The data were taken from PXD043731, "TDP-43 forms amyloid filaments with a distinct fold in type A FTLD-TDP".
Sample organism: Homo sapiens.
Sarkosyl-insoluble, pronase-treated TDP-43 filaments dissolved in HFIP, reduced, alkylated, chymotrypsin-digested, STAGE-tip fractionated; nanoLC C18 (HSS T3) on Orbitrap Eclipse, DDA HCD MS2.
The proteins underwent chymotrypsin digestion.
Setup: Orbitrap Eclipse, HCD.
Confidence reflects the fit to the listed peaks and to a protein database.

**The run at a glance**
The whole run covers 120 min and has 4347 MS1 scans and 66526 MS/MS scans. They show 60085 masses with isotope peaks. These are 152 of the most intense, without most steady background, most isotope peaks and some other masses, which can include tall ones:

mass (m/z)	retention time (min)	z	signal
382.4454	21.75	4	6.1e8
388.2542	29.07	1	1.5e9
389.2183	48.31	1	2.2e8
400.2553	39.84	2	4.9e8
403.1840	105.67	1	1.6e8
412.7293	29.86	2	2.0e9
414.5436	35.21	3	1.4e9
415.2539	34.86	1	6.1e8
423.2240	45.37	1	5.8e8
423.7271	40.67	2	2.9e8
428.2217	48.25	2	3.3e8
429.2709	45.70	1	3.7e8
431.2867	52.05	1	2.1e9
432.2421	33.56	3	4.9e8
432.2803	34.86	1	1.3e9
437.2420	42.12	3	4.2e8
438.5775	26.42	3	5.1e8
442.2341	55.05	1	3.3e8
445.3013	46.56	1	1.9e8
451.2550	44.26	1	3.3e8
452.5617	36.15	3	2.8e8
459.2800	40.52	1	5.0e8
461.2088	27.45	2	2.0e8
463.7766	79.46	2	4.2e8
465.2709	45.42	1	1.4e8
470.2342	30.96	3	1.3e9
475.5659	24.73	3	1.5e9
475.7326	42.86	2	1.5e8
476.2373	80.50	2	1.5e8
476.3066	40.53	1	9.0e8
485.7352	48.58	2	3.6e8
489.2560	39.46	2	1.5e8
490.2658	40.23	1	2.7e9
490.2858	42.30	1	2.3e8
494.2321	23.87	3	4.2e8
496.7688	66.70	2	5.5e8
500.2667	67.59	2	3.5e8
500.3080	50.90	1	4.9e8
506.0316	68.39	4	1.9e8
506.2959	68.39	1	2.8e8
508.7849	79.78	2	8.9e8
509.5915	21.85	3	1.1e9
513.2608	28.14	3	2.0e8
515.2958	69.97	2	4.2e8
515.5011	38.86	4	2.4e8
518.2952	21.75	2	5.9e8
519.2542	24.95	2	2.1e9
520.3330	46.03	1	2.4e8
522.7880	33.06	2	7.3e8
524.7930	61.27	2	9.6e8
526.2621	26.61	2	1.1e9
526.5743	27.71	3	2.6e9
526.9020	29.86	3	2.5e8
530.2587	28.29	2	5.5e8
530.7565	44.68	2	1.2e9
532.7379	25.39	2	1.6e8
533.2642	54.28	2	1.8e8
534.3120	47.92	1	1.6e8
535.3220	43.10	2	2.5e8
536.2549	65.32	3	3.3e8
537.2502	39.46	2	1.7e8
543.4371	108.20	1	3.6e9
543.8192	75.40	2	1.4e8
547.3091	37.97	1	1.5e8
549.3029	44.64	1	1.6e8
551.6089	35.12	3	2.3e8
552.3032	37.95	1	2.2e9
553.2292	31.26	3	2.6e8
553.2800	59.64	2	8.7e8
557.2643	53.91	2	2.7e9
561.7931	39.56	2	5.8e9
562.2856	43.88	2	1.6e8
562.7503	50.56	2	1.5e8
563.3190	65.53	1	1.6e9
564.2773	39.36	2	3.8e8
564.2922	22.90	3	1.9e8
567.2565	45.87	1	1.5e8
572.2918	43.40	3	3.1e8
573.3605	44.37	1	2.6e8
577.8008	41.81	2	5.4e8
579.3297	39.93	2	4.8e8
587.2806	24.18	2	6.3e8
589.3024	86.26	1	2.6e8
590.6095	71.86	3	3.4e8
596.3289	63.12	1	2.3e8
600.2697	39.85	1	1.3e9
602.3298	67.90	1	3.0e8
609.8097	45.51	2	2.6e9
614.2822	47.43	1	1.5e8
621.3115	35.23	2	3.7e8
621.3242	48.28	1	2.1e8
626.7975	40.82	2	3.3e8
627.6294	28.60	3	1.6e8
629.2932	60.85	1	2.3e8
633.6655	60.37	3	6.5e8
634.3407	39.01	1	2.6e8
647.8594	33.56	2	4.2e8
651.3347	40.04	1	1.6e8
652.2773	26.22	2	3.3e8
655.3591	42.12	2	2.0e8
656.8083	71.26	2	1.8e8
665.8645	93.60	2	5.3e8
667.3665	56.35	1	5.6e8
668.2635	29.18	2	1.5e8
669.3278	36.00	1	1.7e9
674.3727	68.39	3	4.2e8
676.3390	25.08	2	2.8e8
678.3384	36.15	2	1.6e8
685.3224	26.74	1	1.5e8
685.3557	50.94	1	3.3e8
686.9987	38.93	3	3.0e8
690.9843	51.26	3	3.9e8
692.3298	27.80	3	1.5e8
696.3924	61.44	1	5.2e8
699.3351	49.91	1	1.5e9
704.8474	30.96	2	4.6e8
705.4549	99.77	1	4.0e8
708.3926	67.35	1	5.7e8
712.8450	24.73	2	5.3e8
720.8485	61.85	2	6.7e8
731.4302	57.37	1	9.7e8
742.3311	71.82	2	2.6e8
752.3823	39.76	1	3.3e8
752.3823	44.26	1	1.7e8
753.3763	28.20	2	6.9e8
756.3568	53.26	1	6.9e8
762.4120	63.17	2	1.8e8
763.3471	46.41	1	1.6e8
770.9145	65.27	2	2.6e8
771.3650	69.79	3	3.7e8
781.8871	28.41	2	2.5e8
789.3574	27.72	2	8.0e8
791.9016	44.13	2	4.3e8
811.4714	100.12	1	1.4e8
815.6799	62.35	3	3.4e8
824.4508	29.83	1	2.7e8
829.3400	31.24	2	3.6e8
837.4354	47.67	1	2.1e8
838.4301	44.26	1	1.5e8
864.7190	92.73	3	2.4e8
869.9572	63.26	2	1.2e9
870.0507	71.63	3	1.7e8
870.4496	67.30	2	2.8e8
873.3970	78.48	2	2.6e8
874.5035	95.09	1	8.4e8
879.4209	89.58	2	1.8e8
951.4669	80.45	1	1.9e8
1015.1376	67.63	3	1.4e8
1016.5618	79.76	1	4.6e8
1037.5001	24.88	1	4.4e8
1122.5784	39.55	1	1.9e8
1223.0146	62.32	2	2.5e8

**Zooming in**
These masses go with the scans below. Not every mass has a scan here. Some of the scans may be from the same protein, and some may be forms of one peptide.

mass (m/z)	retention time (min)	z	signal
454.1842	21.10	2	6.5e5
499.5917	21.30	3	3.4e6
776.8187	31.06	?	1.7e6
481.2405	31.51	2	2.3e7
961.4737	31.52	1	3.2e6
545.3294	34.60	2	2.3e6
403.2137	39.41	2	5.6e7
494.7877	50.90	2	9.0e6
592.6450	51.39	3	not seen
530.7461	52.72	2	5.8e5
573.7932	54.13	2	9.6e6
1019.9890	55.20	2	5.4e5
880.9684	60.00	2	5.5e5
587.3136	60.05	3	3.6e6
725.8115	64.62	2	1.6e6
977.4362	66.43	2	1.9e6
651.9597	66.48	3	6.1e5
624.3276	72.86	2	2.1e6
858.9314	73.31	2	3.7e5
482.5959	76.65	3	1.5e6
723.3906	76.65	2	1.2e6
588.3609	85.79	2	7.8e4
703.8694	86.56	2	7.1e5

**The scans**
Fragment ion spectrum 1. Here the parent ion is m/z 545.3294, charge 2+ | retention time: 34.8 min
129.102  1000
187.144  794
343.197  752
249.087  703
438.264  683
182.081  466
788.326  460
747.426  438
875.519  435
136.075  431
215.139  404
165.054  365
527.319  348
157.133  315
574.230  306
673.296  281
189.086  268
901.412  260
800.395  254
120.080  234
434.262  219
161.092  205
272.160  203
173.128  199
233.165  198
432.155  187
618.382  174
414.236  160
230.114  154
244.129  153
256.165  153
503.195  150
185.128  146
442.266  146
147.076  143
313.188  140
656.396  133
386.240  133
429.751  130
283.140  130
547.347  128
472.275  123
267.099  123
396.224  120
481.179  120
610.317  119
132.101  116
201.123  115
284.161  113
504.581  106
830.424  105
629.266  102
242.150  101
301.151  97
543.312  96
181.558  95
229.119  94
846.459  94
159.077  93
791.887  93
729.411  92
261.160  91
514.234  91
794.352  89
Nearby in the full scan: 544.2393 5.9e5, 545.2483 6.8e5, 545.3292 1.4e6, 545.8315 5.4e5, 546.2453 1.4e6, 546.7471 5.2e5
Top candidate: TLKEAIKSSL
Confidence: almost certain
Assignments: 132.101 y1, 187.144 a2, 201.123 y2-H2O, 215.139 b2, 272.160 b5 2+, 429.751 y8-NH3 2+, 434.262 y4, 438.264 y8 2+, 442.266 internal-LKEA, 472.275 b4, 543.312 b5, 547.347 y5, 618.382 y6, 656.396 b6, 729.411 y7-H2O, 747.426 y7, 875.519 y8

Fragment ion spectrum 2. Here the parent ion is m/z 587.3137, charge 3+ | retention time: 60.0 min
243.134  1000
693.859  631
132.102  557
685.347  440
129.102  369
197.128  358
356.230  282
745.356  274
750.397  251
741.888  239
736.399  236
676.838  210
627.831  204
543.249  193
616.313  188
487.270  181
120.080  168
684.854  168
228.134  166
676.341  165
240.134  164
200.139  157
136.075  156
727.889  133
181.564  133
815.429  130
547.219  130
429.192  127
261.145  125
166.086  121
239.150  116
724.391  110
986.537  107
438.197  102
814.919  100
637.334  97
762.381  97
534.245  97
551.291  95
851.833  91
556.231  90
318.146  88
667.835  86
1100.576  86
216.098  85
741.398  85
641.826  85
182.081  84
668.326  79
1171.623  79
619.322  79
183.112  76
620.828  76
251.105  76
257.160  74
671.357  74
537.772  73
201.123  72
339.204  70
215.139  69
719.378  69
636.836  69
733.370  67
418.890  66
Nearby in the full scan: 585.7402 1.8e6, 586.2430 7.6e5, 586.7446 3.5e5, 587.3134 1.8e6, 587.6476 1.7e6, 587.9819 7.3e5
Top candidate: KQVMEEKLNATNIEL
Confidence: almost certain
Assignments: 120.080 b2-H2O 2+, 132.102 y1, 200.139 internal-QV-CO, 216.098 internal-TN, 228.134 internal-QV, 239.150 b2-H2O, 240.134 b2-NH3, 243.134 y2-H2O, 257.160 b2, 261.145 y2, 339.204 b3-NH3, 356.230 b3, 487.270 b4, 616.313 b5, 627.831 b11-H2O 2+, 636.836 b11 2+, 637.334 y11 2+, 684.854 b12-H2O 2+, 685.347 b12-NH3 2+, 693.859 b12 2+, 741.398 b13-H2O 2+, 741.888 b13-NH3 2+, 745.356 b6, 750.397 b13 2+, 814.919 b14 2+, 986.537 b8, 1100.576 b9, 1171.623 b10

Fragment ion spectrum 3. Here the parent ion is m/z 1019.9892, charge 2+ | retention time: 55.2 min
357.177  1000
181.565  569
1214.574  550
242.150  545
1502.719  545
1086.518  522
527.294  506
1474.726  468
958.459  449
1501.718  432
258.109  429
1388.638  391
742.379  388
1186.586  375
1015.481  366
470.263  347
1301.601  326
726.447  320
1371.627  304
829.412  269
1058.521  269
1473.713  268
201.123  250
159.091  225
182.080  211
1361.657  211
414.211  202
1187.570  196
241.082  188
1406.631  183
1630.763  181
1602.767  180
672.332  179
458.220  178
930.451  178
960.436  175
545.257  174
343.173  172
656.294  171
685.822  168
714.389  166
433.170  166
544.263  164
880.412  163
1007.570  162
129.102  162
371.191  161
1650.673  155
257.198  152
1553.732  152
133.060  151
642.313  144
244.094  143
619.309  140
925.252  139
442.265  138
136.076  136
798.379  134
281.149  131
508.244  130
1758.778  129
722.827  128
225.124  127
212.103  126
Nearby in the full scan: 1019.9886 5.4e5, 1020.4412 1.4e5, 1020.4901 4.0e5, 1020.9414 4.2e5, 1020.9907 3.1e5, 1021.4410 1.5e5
Top candidate: DARAIGSASEGAQSSLQEVY
Confidence: almost certain
Assignments: 136.076 immonium Y, 182.080 y1, 242.150 internal-AIG, 258.109 internal-EGA, 281.149 y2, 343.173 b3, 357.177 internal-QEV, 371.191 internal-LQE, 414.211 b4, 458.220 internal-SLQE, 470.263 internal-LQEV, 508.244 b11 2+, 527.294 b5, 685.822 b15-H2O 2+, 714.389 a8, 742.379 b8, 829.412 b9, 958.459 b10, 1015.481 b11, 1058.521 a12, 1086.518 b12, 1186.586 a13, 1214.574 b13, 1301.601 b14, 1371.627 b15-NH3, 1388.638 b15, 1501.718 b16, 1502.719 b16 isotope

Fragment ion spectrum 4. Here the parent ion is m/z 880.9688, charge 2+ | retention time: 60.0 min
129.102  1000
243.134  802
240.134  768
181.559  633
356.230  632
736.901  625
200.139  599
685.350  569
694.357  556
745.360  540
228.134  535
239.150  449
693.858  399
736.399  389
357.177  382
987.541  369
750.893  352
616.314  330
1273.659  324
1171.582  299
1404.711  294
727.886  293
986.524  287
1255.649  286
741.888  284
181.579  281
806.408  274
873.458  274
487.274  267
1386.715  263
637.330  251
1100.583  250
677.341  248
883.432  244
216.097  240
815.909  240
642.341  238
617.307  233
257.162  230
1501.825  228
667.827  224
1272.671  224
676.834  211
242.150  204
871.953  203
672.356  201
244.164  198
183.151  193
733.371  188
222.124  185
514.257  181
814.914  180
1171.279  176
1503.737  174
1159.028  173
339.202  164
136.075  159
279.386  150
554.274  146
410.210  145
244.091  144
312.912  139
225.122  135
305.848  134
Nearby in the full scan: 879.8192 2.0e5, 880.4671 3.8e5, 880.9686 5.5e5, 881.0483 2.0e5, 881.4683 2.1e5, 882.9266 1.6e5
Top candidate: KQVMEEKLNATNIEL selected as M+1
Confidence: almost certain
Assignments: 200.139 internal-QV-CO, 216.097 internal-TN, 228.134 internal-QV, 239.150 b2-H2O, 240.134 b2-NH3, 243.134 y2-H2O, 257.162 b2, 339.202 b3-NH3, 356.230 b3, 357.177 internal-NIE, 487.274 b4, 616.314 b5, 637.330 y11 2+, 642.341 y6-H2O, 685.350 b12-NH3 2+, 693.858 b12 2+, 694.357 b12 2+ isotope, 741.888 b13-NH3 2+, 745.360 b6, 806.408 b14-NH3 2+, 814.914 b14 2+, 871.953 parent-NH3 2+, 873.458 b7, 986.524 b8, 1100.583 b9, 1255.649 b11-NH3, 1272.671 b11, 1273.659 y11, 1386.715 b12, 1404.711 y12

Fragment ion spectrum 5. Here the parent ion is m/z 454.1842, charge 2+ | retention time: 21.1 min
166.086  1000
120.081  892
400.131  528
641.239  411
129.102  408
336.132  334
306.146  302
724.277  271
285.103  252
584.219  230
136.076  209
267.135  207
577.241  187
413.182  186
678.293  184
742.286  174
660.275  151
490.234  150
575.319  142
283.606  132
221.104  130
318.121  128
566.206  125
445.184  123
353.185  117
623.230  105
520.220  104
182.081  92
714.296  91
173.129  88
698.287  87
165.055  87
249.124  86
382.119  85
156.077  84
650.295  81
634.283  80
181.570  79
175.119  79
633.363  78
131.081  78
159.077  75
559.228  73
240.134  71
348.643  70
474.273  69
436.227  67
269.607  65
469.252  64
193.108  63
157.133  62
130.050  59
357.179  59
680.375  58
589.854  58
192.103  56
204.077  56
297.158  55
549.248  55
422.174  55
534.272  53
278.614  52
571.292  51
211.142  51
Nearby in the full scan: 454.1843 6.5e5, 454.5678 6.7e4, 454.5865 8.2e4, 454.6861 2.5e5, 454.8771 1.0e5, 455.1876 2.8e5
Top candidate: HM[Oxidation]DPSGTF
Confidence: highly likely
Assignments: 120.081 immonium F, 131.081 internal-GT-CO, 159.077 internal-GT, 166.086 y1, 221.104 b2-CH4SO, 249.124 y2-H2O, 267.135 y2, 283.606 b5-H2O 2+, 285.103 b2, 306.146 y3-H2O, 336.132 b3-CH4SO, 382.119 b3-H2O, 400.131 b3, 445.184 parent-H2O 2+, 490.234 y5-H2O, 520.220 b5-CH4SO, 566.206 b5-H2O, 577.241 b6-CH4SO, 584.219 b5, 623.230 b6-H2O, 641.239 b6, 714.296 a7, 724.277 b7-H2O, 742.286 b7

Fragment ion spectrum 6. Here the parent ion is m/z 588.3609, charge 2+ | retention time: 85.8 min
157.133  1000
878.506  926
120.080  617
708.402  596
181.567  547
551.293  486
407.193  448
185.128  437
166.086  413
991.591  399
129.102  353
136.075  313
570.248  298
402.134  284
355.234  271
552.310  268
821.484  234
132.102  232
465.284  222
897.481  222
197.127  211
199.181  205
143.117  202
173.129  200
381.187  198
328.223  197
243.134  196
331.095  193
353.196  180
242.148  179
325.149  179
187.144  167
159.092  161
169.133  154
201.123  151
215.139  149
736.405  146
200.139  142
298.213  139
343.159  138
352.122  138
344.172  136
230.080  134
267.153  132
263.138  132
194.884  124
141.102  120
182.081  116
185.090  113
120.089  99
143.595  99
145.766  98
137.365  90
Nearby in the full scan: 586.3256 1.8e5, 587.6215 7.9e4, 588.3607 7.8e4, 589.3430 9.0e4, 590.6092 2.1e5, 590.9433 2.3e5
Top candidate: ALIGLGVSHPVL
Confidence: almost certain
Assignments: 132.102 y1, 157.133 a2, 185.128 b2, 298.213 b3, 328.223 y3, 355.234 b4, 381.187 internal-GVSH, 465.284 y4, 552.310 y5, 708.402 y7, 821.484 y8, 878.506 y9, 991.591 y10

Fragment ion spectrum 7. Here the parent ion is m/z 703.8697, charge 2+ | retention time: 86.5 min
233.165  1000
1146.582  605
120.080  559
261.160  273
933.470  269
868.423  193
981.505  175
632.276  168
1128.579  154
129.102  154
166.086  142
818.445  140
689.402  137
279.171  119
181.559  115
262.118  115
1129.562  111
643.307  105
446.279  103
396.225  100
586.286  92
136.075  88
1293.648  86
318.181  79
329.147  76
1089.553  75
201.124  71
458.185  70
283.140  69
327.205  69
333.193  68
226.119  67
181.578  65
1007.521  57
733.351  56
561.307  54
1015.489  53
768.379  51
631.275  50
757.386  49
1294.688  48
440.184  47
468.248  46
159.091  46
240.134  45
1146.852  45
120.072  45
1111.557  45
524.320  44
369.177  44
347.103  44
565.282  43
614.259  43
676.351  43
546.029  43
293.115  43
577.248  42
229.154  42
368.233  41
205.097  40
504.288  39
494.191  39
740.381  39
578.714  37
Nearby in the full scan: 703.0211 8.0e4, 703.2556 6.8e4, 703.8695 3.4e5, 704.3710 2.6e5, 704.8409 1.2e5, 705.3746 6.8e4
Top candidate: LFGGVDEKGPQLF
Confidence: almost certain
Assignments: 120.080 immonium F, 166.086 y1, 205.097 internal-FG, 226.119 internal-PQ, 233.165 a2, 261.160 b2, 262.118 internal-FGG, 279.171 y2, 283.140 internal-GPQ, 318.181 b3, 329.147 internal-GGVD, 396.225 internal-GPQL, 504.288 y4, 561.307 y5, 565.282 y11-NH3 2+, 689.402 y6, 818.445 y7, 933.470 y8, 1089.553 y10, 1111.557 b11-NH3, 1128.579 b11, 1129.562 y11-NH3, 1146.582 y11, 1293.648 y12

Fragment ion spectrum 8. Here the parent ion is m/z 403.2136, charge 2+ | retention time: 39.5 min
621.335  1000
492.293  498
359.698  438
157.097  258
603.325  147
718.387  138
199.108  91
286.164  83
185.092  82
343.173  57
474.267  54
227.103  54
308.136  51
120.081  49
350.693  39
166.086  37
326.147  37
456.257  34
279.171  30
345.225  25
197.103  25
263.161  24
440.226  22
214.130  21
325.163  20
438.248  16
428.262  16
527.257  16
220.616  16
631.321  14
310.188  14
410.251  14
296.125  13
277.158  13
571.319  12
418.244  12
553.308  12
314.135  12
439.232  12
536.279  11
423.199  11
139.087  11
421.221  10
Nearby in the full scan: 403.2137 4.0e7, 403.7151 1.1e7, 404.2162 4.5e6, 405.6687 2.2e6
Top candidate: SPEGRLF
Confidence: almost certain
Assignments: 120.081 immonium F, 157.097 a2, 166.086 y1, 185.092 b2, 199.108 internal-PE-CO, 214.130 internal-GR, 227.103 internal-PE, 279.171 y2, 296.125 b3-H2O, 314.135 b3, 325.163 internal-EGR-H2O, 343.173 internal-EGR, 350.693 y6-H2O 2+, 359.698 y6 2+, 418.244 y3-NH3, 440.226 internal-PEGR, 456.257 internal-EGRL, 492.293 y4, 527.257 b5, 553.308 internal-PEGRL, 603.325 y5-H2O, 621.335 y5, 718.387 y6

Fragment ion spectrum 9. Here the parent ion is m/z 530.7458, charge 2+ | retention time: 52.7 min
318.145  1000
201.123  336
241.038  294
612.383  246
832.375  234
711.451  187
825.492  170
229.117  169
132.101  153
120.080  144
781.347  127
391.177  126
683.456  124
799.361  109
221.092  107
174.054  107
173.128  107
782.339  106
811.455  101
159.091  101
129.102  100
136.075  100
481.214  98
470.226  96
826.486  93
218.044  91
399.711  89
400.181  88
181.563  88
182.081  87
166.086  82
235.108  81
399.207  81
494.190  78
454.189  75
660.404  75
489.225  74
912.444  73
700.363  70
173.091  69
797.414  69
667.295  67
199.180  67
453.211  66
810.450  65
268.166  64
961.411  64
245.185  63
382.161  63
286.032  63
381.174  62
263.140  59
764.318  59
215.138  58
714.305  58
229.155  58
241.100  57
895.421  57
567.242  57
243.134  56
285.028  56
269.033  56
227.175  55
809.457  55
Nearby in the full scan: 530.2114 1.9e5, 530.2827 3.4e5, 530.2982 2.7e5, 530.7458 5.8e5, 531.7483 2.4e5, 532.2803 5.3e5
Top candidate: VETQNHWF
Confidence: about even
Assignments: 120.080 immonium F, 159.091 immonium W, 166.086 y1, 201.123 a2, 229.117 b2, 481.214 y7 2+, 489.225 y3, 714.305 y5-NH3, 832.375 y6, 895.421 b7, 961.411 y7

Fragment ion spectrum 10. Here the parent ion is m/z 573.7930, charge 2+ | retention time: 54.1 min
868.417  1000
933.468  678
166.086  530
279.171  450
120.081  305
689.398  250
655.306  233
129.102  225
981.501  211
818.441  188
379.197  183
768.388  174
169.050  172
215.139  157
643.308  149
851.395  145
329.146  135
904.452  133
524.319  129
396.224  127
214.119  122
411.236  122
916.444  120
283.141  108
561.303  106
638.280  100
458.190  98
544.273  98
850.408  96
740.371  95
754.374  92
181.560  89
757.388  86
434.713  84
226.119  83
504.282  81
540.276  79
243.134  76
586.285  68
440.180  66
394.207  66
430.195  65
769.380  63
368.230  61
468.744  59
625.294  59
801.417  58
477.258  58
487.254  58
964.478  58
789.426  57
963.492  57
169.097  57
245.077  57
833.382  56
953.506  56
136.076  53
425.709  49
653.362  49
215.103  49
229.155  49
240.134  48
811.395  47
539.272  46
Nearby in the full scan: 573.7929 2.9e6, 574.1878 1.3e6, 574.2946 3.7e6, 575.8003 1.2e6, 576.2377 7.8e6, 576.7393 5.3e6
Against scan 7, this peptide measures about 260.15 Da lighter. The peaks in common include that scan's y1, y2, y4, y5, y6, y7 and y8. Shifted by that mass: that scan's b11 to 868.417 (b9 here).
Top candidate: GGVDEKGPQLF
Confidence: almost certain
Assignments: 120.081 immonium F, 166.086 y1, 214.119 b3, 215.103 internal-VD, 226.119 internal-PQ, 245.077 internal-DE, 279.171 y2, 283.141 internal-GPQ, 329.146 b4, 396.224 internal-GPQL, 411.236 internal-KGPQ, 425.709 b9-H2O 2+, 430.195 a5, 434.713 b9 2+, 440.180 b5-H2O, 458.190 b5, 487.254 y4-NH3, 504.282 y4, 544.273 y5-NH3, 561.303 y5, 586.285 b6, 625.294 b7-H2O, 643.308 b7, 689.398 y6, 801.417 y7-NH3, 818.441 y7, 850.408 b9-H2O, 851.395 b9-NH3, 868.417 b9, 916.444 y8-NH3, 933.468 y8, 953.506 a10, 963.492 b10-H2O, 964.478 b10-NH3, 981.501 b10

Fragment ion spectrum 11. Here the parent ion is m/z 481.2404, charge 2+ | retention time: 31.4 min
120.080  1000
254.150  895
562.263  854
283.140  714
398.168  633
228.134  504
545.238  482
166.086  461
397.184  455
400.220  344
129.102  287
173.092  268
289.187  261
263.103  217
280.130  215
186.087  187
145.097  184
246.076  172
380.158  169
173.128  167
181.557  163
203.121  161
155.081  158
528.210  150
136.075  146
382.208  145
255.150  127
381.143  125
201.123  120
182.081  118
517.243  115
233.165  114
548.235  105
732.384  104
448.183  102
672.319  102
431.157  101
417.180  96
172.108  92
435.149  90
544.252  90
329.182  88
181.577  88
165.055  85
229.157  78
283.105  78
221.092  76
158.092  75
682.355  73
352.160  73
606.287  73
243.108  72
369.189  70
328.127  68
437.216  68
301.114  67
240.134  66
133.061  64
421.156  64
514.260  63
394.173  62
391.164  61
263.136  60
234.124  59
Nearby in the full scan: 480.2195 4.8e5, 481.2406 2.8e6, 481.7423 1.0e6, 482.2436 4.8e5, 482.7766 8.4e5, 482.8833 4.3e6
Top candidate: ATVQPGQNF
Confidence: highly likely
Assignments: 120.080 immonium F, 145.097 a2, 155.081 b2-H2O, 158.092 internal-GQ-CO, 166.086 y1, 173.092 b2, 173.128 internal-TV-CO, 186.087 internal-GQ, 201.123 internal-TV, 228.134 internal-VQ, 243.108 internal-QN, 254.150 b3-H2O, 263.103 y2-NH3, 280.130 y2, 283.140 internal-QPG, 329.182 internal-TVQ, 382.208 b4-H2O, 391.164 y3-NH3, 397.184 internal-PGQN, 400.220 b4, 448.183 y4-NH3, 545.238 y5-NH3, 562.263 y5, 682.355 b7

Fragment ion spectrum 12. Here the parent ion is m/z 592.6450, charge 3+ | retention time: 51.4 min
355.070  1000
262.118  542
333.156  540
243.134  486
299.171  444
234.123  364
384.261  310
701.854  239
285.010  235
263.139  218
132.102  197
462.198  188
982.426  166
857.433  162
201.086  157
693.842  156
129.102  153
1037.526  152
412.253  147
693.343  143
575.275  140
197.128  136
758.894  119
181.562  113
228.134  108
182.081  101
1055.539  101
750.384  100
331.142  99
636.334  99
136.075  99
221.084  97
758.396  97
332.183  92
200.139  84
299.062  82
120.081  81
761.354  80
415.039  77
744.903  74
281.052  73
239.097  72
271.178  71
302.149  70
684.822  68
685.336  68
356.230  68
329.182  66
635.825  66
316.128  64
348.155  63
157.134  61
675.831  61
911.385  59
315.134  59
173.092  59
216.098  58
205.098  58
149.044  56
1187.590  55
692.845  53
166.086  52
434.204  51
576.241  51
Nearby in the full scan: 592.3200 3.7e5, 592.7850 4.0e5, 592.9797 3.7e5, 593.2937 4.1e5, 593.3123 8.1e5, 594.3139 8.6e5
Compared with scan 2, this peptide measures about 15.99 Da heavier. Shared peaks include that scan's b3 and y1. Shifted by that mass, divided by the ion's charge: that scan's b6 to 761.354, b12 2+ to 701.854, b13 2+ to 758.396.
Top candidate: KQVM[Oxidation]EEKLNATNIEL
Confidence: highly likely
Assignments: 120.081 b2-H2O 2+, 132.102 y1, 243.134 y2-H2O, 356.230 b3, 635.825 b11-H2O 2+, 692.845 b12-H2O 2+, 693.343 b12-NH3 2+, 693.842 b12-NH3 2+ isotope, 701.854 b12 2+, 758.396 b13 2+, 758.894 b13 2+ isotope, 761.354 b6, 1187.590 b10

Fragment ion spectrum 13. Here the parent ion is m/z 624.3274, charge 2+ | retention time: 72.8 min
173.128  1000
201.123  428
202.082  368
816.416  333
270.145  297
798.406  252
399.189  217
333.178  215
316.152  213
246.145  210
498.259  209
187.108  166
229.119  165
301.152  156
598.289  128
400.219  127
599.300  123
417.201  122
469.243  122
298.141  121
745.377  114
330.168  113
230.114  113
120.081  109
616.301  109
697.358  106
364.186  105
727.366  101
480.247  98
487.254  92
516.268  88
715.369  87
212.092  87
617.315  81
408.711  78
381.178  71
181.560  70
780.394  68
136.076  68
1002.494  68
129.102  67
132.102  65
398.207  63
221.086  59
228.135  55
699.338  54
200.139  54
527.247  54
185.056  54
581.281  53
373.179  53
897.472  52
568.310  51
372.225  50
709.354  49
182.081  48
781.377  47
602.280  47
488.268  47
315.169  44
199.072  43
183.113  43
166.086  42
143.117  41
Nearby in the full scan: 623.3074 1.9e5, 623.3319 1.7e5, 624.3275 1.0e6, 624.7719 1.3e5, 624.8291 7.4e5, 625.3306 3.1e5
Top candidate: TVESVTQAVSNL
Confidence: almost certain
Assignments: 132.102 y1, 173.128 a2, 183.113 b2-H2O, 187.108 internal-SV, 201.123 b2, 202.082 internal-SN, 228.135 y2-H2O, 229.119 y2-NH3, 230.114 internal-TQ, 246.145 y2, 301.152 internal-TQA, 315.169 y3-H2O, 316.152 y3-NH3, 330.168 b3, 333.178 y3, 399.189 b4-H2O, 400.219 internal-VTQA, 417.201 b4, 498.259 b5-H2O, 516.268 b5, 599.300 b6-H2O, 617.315 b6, 715.369 y7-NH3, 727.366 b7-H2O, 745.377 b7, 798.406 b8-H2O, 816.416 b8, 897.472 b9-H2O, 1002.494 b10

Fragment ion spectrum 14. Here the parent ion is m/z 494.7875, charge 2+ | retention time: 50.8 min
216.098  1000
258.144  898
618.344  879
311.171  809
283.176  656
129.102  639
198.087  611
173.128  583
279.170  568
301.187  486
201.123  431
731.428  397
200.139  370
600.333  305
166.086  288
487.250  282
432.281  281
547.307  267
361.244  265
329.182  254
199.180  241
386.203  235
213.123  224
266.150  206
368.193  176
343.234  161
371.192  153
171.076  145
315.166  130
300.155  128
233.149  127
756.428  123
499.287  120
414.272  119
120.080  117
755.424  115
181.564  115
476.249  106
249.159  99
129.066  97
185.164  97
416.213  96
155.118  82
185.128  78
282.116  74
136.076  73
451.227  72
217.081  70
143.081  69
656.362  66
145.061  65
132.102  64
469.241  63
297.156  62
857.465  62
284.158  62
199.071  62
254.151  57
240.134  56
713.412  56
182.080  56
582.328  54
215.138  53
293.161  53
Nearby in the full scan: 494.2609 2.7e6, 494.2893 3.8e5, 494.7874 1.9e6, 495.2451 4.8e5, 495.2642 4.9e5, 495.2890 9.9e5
Top candidate: SGLIADAKTL
Confidence: almost certain
Assignments: 132.102 y1, 145.061 b2, 215.138 y2-H2O, 233.149 y2, 240.134 b3-H2O, 258.144 b3, 283.176 internal-AKT-H2O, 300.155 internal-IAD, 301.187 internal-AKT, 315.166 internal-DAK, 343.234 y3-H2O, 361.244 y3, 371.192 internal-IADA, 386.203 internal-ADAK, 414.272 y4-H2O, 416.213 internal-DAKT, 432.281 y4, 547.307 y5, 600.333 y6-H2O, 618.344 y6, 713.412 y7-H2O, 731.428 y7, 756.428 b8, 857.465 b9

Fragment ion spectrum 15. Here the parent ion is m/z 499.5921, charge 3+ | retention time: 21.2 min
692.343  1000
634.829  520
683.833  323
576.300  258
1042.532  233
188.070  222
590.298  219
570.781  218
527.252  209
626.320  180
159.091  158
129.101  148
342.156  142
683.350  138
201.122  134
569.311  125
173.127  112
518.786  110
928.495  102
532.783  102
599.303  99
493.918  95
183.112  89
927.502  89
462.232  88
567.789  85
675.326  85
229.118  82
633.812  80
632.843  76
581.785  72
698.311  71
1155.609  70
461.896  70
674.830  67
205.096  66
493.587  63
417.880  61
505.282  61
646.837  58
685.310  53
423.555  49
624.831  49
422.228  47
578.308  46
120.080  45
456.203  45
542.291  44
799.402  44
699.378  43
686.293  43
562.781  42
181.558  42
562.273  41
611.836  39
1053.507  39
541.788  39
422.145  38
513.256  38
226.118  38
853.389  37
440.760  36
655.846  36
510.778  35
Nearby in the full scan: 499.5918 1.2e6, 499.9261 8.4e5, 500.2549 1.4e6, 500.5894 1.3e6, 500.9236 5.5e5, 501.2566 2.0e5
Top candidate: IDKARVETQNHW
Confidence: almost certain
Assignments: 159.091 immonium W, 201.122 a2, 205.096 y1, 229.118 b2, 342.156 y2, 423.555 y10 3+, 456.203 y3, 461.896 y11 3+, 462.232 y11 3+ isotope, 493.587 parent-H2O 3+, 493.918 parent-NH3 3+, 562.273 y9-NH3 2+, 569.311 b10-H2O 2+, 570.781 y9 2+, 578.308 b10 2+, 626.320 y10-NH3 2+, 634.829 y10 2+, 646.837 b11 2+, 683.833 y11-NH3 2+, 685.310 y5, 692.343 y11 2+, 1155.609 b10

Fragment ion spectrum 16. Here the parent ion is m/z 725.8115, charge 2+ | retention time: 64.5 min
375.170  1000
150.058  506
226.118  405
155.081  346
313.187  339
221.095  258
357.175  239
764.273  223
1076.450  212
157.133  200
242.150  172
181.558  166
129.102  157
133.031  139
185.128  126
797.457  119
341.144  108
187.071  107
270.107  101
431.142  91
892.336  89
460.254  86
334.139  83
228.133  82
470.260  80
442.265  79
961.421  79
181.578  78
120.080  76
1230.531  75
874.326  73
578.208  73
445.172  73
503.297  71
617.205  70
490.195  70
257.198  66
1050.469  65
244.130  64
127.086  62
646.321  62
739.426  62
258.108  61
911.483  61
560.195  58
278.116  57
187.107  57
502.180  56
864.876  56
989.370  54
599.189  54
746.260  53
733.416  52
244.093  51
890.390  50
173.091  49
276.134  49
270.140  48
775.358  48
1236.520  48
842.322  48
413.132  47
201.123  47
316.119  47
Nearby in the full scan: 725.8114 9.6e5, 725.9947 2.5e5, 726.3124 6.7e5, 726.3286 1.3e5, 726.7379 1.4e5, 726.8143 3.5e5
Top candidate: ALQFGEEDADPGAM
Confidence: almost certain
Assignments: 120.080 immonium F, 127.086 internal-PG-CO, 150.058 y1, 155.081 internal-PG, 157.133 a2, 185.128 b2, 187.071 internal-GE, 221.095 y2, 226.118 internal-PGA, 242.150 internal-LQ, 270.107 internal-DPG, 276.134 internal-QF, 278.116 y3, 313.187 b3, 334.139 internal-FGE, 341.144 internal-ADPG, 375.170 y4, 431.142 internal-GEED, 460.254 b4, 490.195 y5, 646.321 b6, 775.358 b7, 890.390 b8, 961.421 b9, 1076.450 b10, 1230.531 b12

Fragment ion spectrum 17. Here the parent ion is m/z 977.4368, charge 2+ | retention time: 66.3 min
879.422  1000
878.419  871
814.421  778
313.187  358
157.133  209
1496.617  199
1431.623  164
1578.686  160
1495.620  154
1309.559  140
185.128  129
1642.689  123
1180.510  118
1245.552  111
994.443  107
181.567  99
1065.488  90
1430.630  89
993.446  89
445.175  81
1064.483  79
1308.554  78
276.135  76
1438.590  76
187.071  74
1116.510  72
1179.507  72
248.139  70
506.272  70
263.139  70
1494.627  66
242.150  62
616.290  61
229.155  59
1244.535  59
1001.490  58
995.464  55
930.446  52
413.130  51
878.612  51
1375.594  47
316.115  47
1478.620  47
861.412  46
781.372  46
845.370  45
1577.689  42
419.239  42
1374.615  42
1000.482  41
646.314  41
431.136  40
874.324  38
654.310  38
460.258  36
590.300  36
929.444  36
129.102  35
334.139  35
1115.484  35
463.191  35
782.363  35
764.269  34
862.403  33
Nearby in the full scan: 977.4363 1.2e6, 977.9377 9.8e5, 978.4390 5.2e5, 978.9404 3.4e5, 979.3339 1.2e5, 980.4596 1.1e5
Relative to scan 16, this peptide measures about 503.25 Da heavier. The peaks in common include scan 16's b2, b3, b4 and b6. Moved by the same mass: that scan's y3 to 781.372 (y7 here), y4 to 878.419 (y8 here), y5 to 993.446 (y9 here).
Top candidate: ALQFGEEDADPGAM[Oxidation]SRPF
Confidence: almost certain
Assignments: 157.133 a2, 185.128 b2, 263.139 y2, 313.187 b3, 316.115 internal-GEE, 334.139 internal-FGE, 419.239 y3, 460.258 b4, 506.272 y4, 616.290 internal-PGAM[Oxidation]SR, 646.314 b6, 781.372 y7, 814.421 y8-CH4SO, 878.419 y8, 929.444 y9-CH4SO, 993.446 y9, 994.443 y9 isotope, 1000.482 y10-CH4SO, 1064.483 y10, 1065.488 y10 isotope, 1179.507 y11, 1308.554 y12, 1494.627 y14, 1577.689 y15-CH4SO

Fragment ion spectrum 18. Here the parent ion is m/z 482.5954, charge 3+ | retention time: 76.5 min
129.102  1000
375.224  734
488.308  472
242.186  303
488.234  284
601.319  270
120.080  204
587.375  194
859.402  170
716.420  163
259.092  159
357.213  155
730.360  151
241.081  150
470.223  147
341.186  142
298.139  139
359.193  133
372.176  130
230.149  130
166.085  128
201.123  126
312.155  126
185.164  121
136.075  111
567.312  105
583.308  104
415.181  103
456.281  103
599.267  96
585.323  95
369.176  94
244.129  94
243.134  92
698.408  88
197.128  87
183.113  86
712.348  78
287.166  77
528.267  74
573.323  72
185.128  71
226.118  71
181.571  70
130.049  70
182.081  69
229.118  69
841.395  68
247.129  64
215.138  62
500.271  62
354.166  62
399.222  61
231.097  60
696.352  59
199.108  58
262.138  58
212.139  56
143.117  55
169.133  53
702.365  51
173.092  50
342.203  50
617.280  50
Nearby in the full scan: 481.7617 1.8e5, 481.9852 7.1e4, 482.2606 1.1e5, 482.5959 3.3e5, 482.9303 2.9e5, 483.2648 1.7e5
Top candidate: TKEELEEVIKDI
Confidence: almost certain
Assignments: 212.139 b2-H2O, 215.138 internal-EL-CO, 229.118 y2-H2O, 230.149 b2, 231.097 internal-EE-CO, 241.081 internal-EE-H2O, 242.186 internal-IK, 243.134 internal-EL, 244.129 internal-KD, 247.129 y2, 259.092 internal-EE, 341.186 b3-H2O, 342.203 internal-EVI, 354.166 internal-EEL-H2O, 357.213 y3-H2O, 359.193 b3, 372.176 internal-EEL, 375.224 y3, 456.281 internal-VIKD, 470.223 b4-H2O, 488.234 b4, 488.308 y4, 500.271 internal-KEEL, 573.323 a5, 583.308 b5-H2O, 587.375 y5, 601.319 b5, 698.408 y6-H2O, 702.365 a6, 712.348 b6-H2O, 716.420 y6, 730.360 b6, 841.395 b7-H2O, 859.402 b7

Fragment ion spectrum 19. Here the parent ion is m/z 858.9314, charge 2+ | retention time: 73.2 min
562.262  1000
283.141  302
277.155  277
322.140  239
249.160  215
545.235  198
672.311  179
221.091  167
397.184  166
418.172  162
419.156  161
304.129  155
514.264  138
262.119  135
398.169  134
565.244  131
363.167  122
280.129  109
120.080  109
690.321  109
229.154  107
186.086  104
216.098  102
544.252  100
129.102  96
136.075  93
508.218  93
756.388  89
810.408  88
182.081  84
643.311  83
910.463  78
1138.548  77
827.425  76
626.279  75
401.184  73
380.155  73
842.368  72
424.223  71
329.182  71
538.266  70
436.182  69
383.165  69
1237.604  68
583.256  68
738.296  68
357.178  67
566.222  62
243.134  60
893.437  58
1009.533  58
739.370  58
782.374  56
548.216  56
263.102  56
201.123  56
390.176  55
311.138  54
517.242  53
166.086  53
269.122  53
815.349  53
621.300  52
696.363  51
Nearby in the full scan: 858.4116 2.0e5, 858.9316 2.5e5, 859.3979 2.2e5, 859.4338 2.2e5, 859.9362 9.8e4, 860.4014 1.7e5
Against scan 11, the neutral mass is about 755.38 Da heavier. The peaks in common include that scan's y1, y2 and y5.
Top candidate: NATNIELATVQPGQNF
Confidence: almost certain
Assignments: 120.080 immonium F, 166.086 y1, 186.086 b2, 262.119 y2-H2O, 263.102 y2-NH3, 269.122 b3-H2O, 280.129 y2, 283.141 internal-QPG, 329.182 internal-TNI, 357.178 internal-NIE, 383.165 b4-H2O, 390.176 y3-H2O, 397.184 internal-PGQN, 514.264 b5, 545.235 y5-NH3, 562.262 y5, 626.279 b6-NH3, 643.311 b6, 690.321 y6, 739.370 b7-NH3, 756.388 b7, 810.408 b8-NH3, 827.425 b8, 910.463 b9-H2O, 1009.533 b10-H2O

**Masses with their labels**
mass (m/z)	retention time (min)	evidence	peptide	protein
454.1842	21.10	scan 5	HM[Oxidation]DPSGTF	PSMA5
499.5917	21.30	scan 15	IDKARVETQNHW	PSMA5
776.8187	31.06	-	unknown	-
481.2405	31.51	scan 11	ATVQPGQNF	PSMA5
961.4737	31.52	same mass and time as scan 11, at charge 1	ATVQPGQNF	PSMA5
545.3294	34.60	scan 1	TLKEAIKSSL	PSMA5
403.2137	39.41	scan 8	SPEGRLF	PSMA5
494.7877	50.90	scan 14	SGLIADAKTL	PSMA5
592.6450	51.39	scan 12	KQVM[Oxidation]EEKLNATNIEL	PSMA5
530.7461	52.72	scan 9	VETQNHWF (only a guess)	PSMA5, if the peptide is right
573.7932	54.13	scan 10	GGVDEKGPQLF	PSMA5
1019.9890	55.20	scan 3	DARAIGSASEGAQSSLQEVY	PSMA5
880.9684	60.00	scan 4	KQVMEEKLNATNIEL selected as M+1	PSMA5
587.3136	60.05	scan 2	KQVMEEKLNATNIEL	PSMA5
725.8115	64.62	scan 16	ALQFGEEDADPGAM	PSMA5
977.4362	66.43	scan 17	ALQFGEEDADPGAM[Oxidation]SRPF	PSMA5
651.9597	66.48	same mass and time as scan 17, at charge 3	ALQFGEEDADPGAM[Oxidation]SRPF	PSMA5
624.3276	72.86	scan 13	TVESVTQAVSNL	PSMA5
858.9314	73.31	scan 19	NATNIELATVQPGQNF	PSMA5
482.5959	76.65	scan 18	TKEELEEVIKDI	PSMA5
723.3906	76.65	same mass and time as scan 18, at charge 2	TKEELEEVIKDI	PSMA5
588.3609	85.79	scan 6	ALIGLGVSHPVL	UQCRC2
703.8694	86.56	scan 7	LFGGVDEKGPQLF	PSMA5

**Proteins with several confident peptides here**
- Scans 1, 2, 3, 4, 5, 7, 8, 10, 11, 12, 13, 14, 15, 16, 17, 18 and 19: 15 peptides of Proteasome subunit alpha type-5 (PSMA5, P28066). These scans cover residues 16-22, 79-100, 108-137, 142-162, 166-185, 190-199, 203-226 and 230-241 of its 241 residues. Scan 9 may belong here too.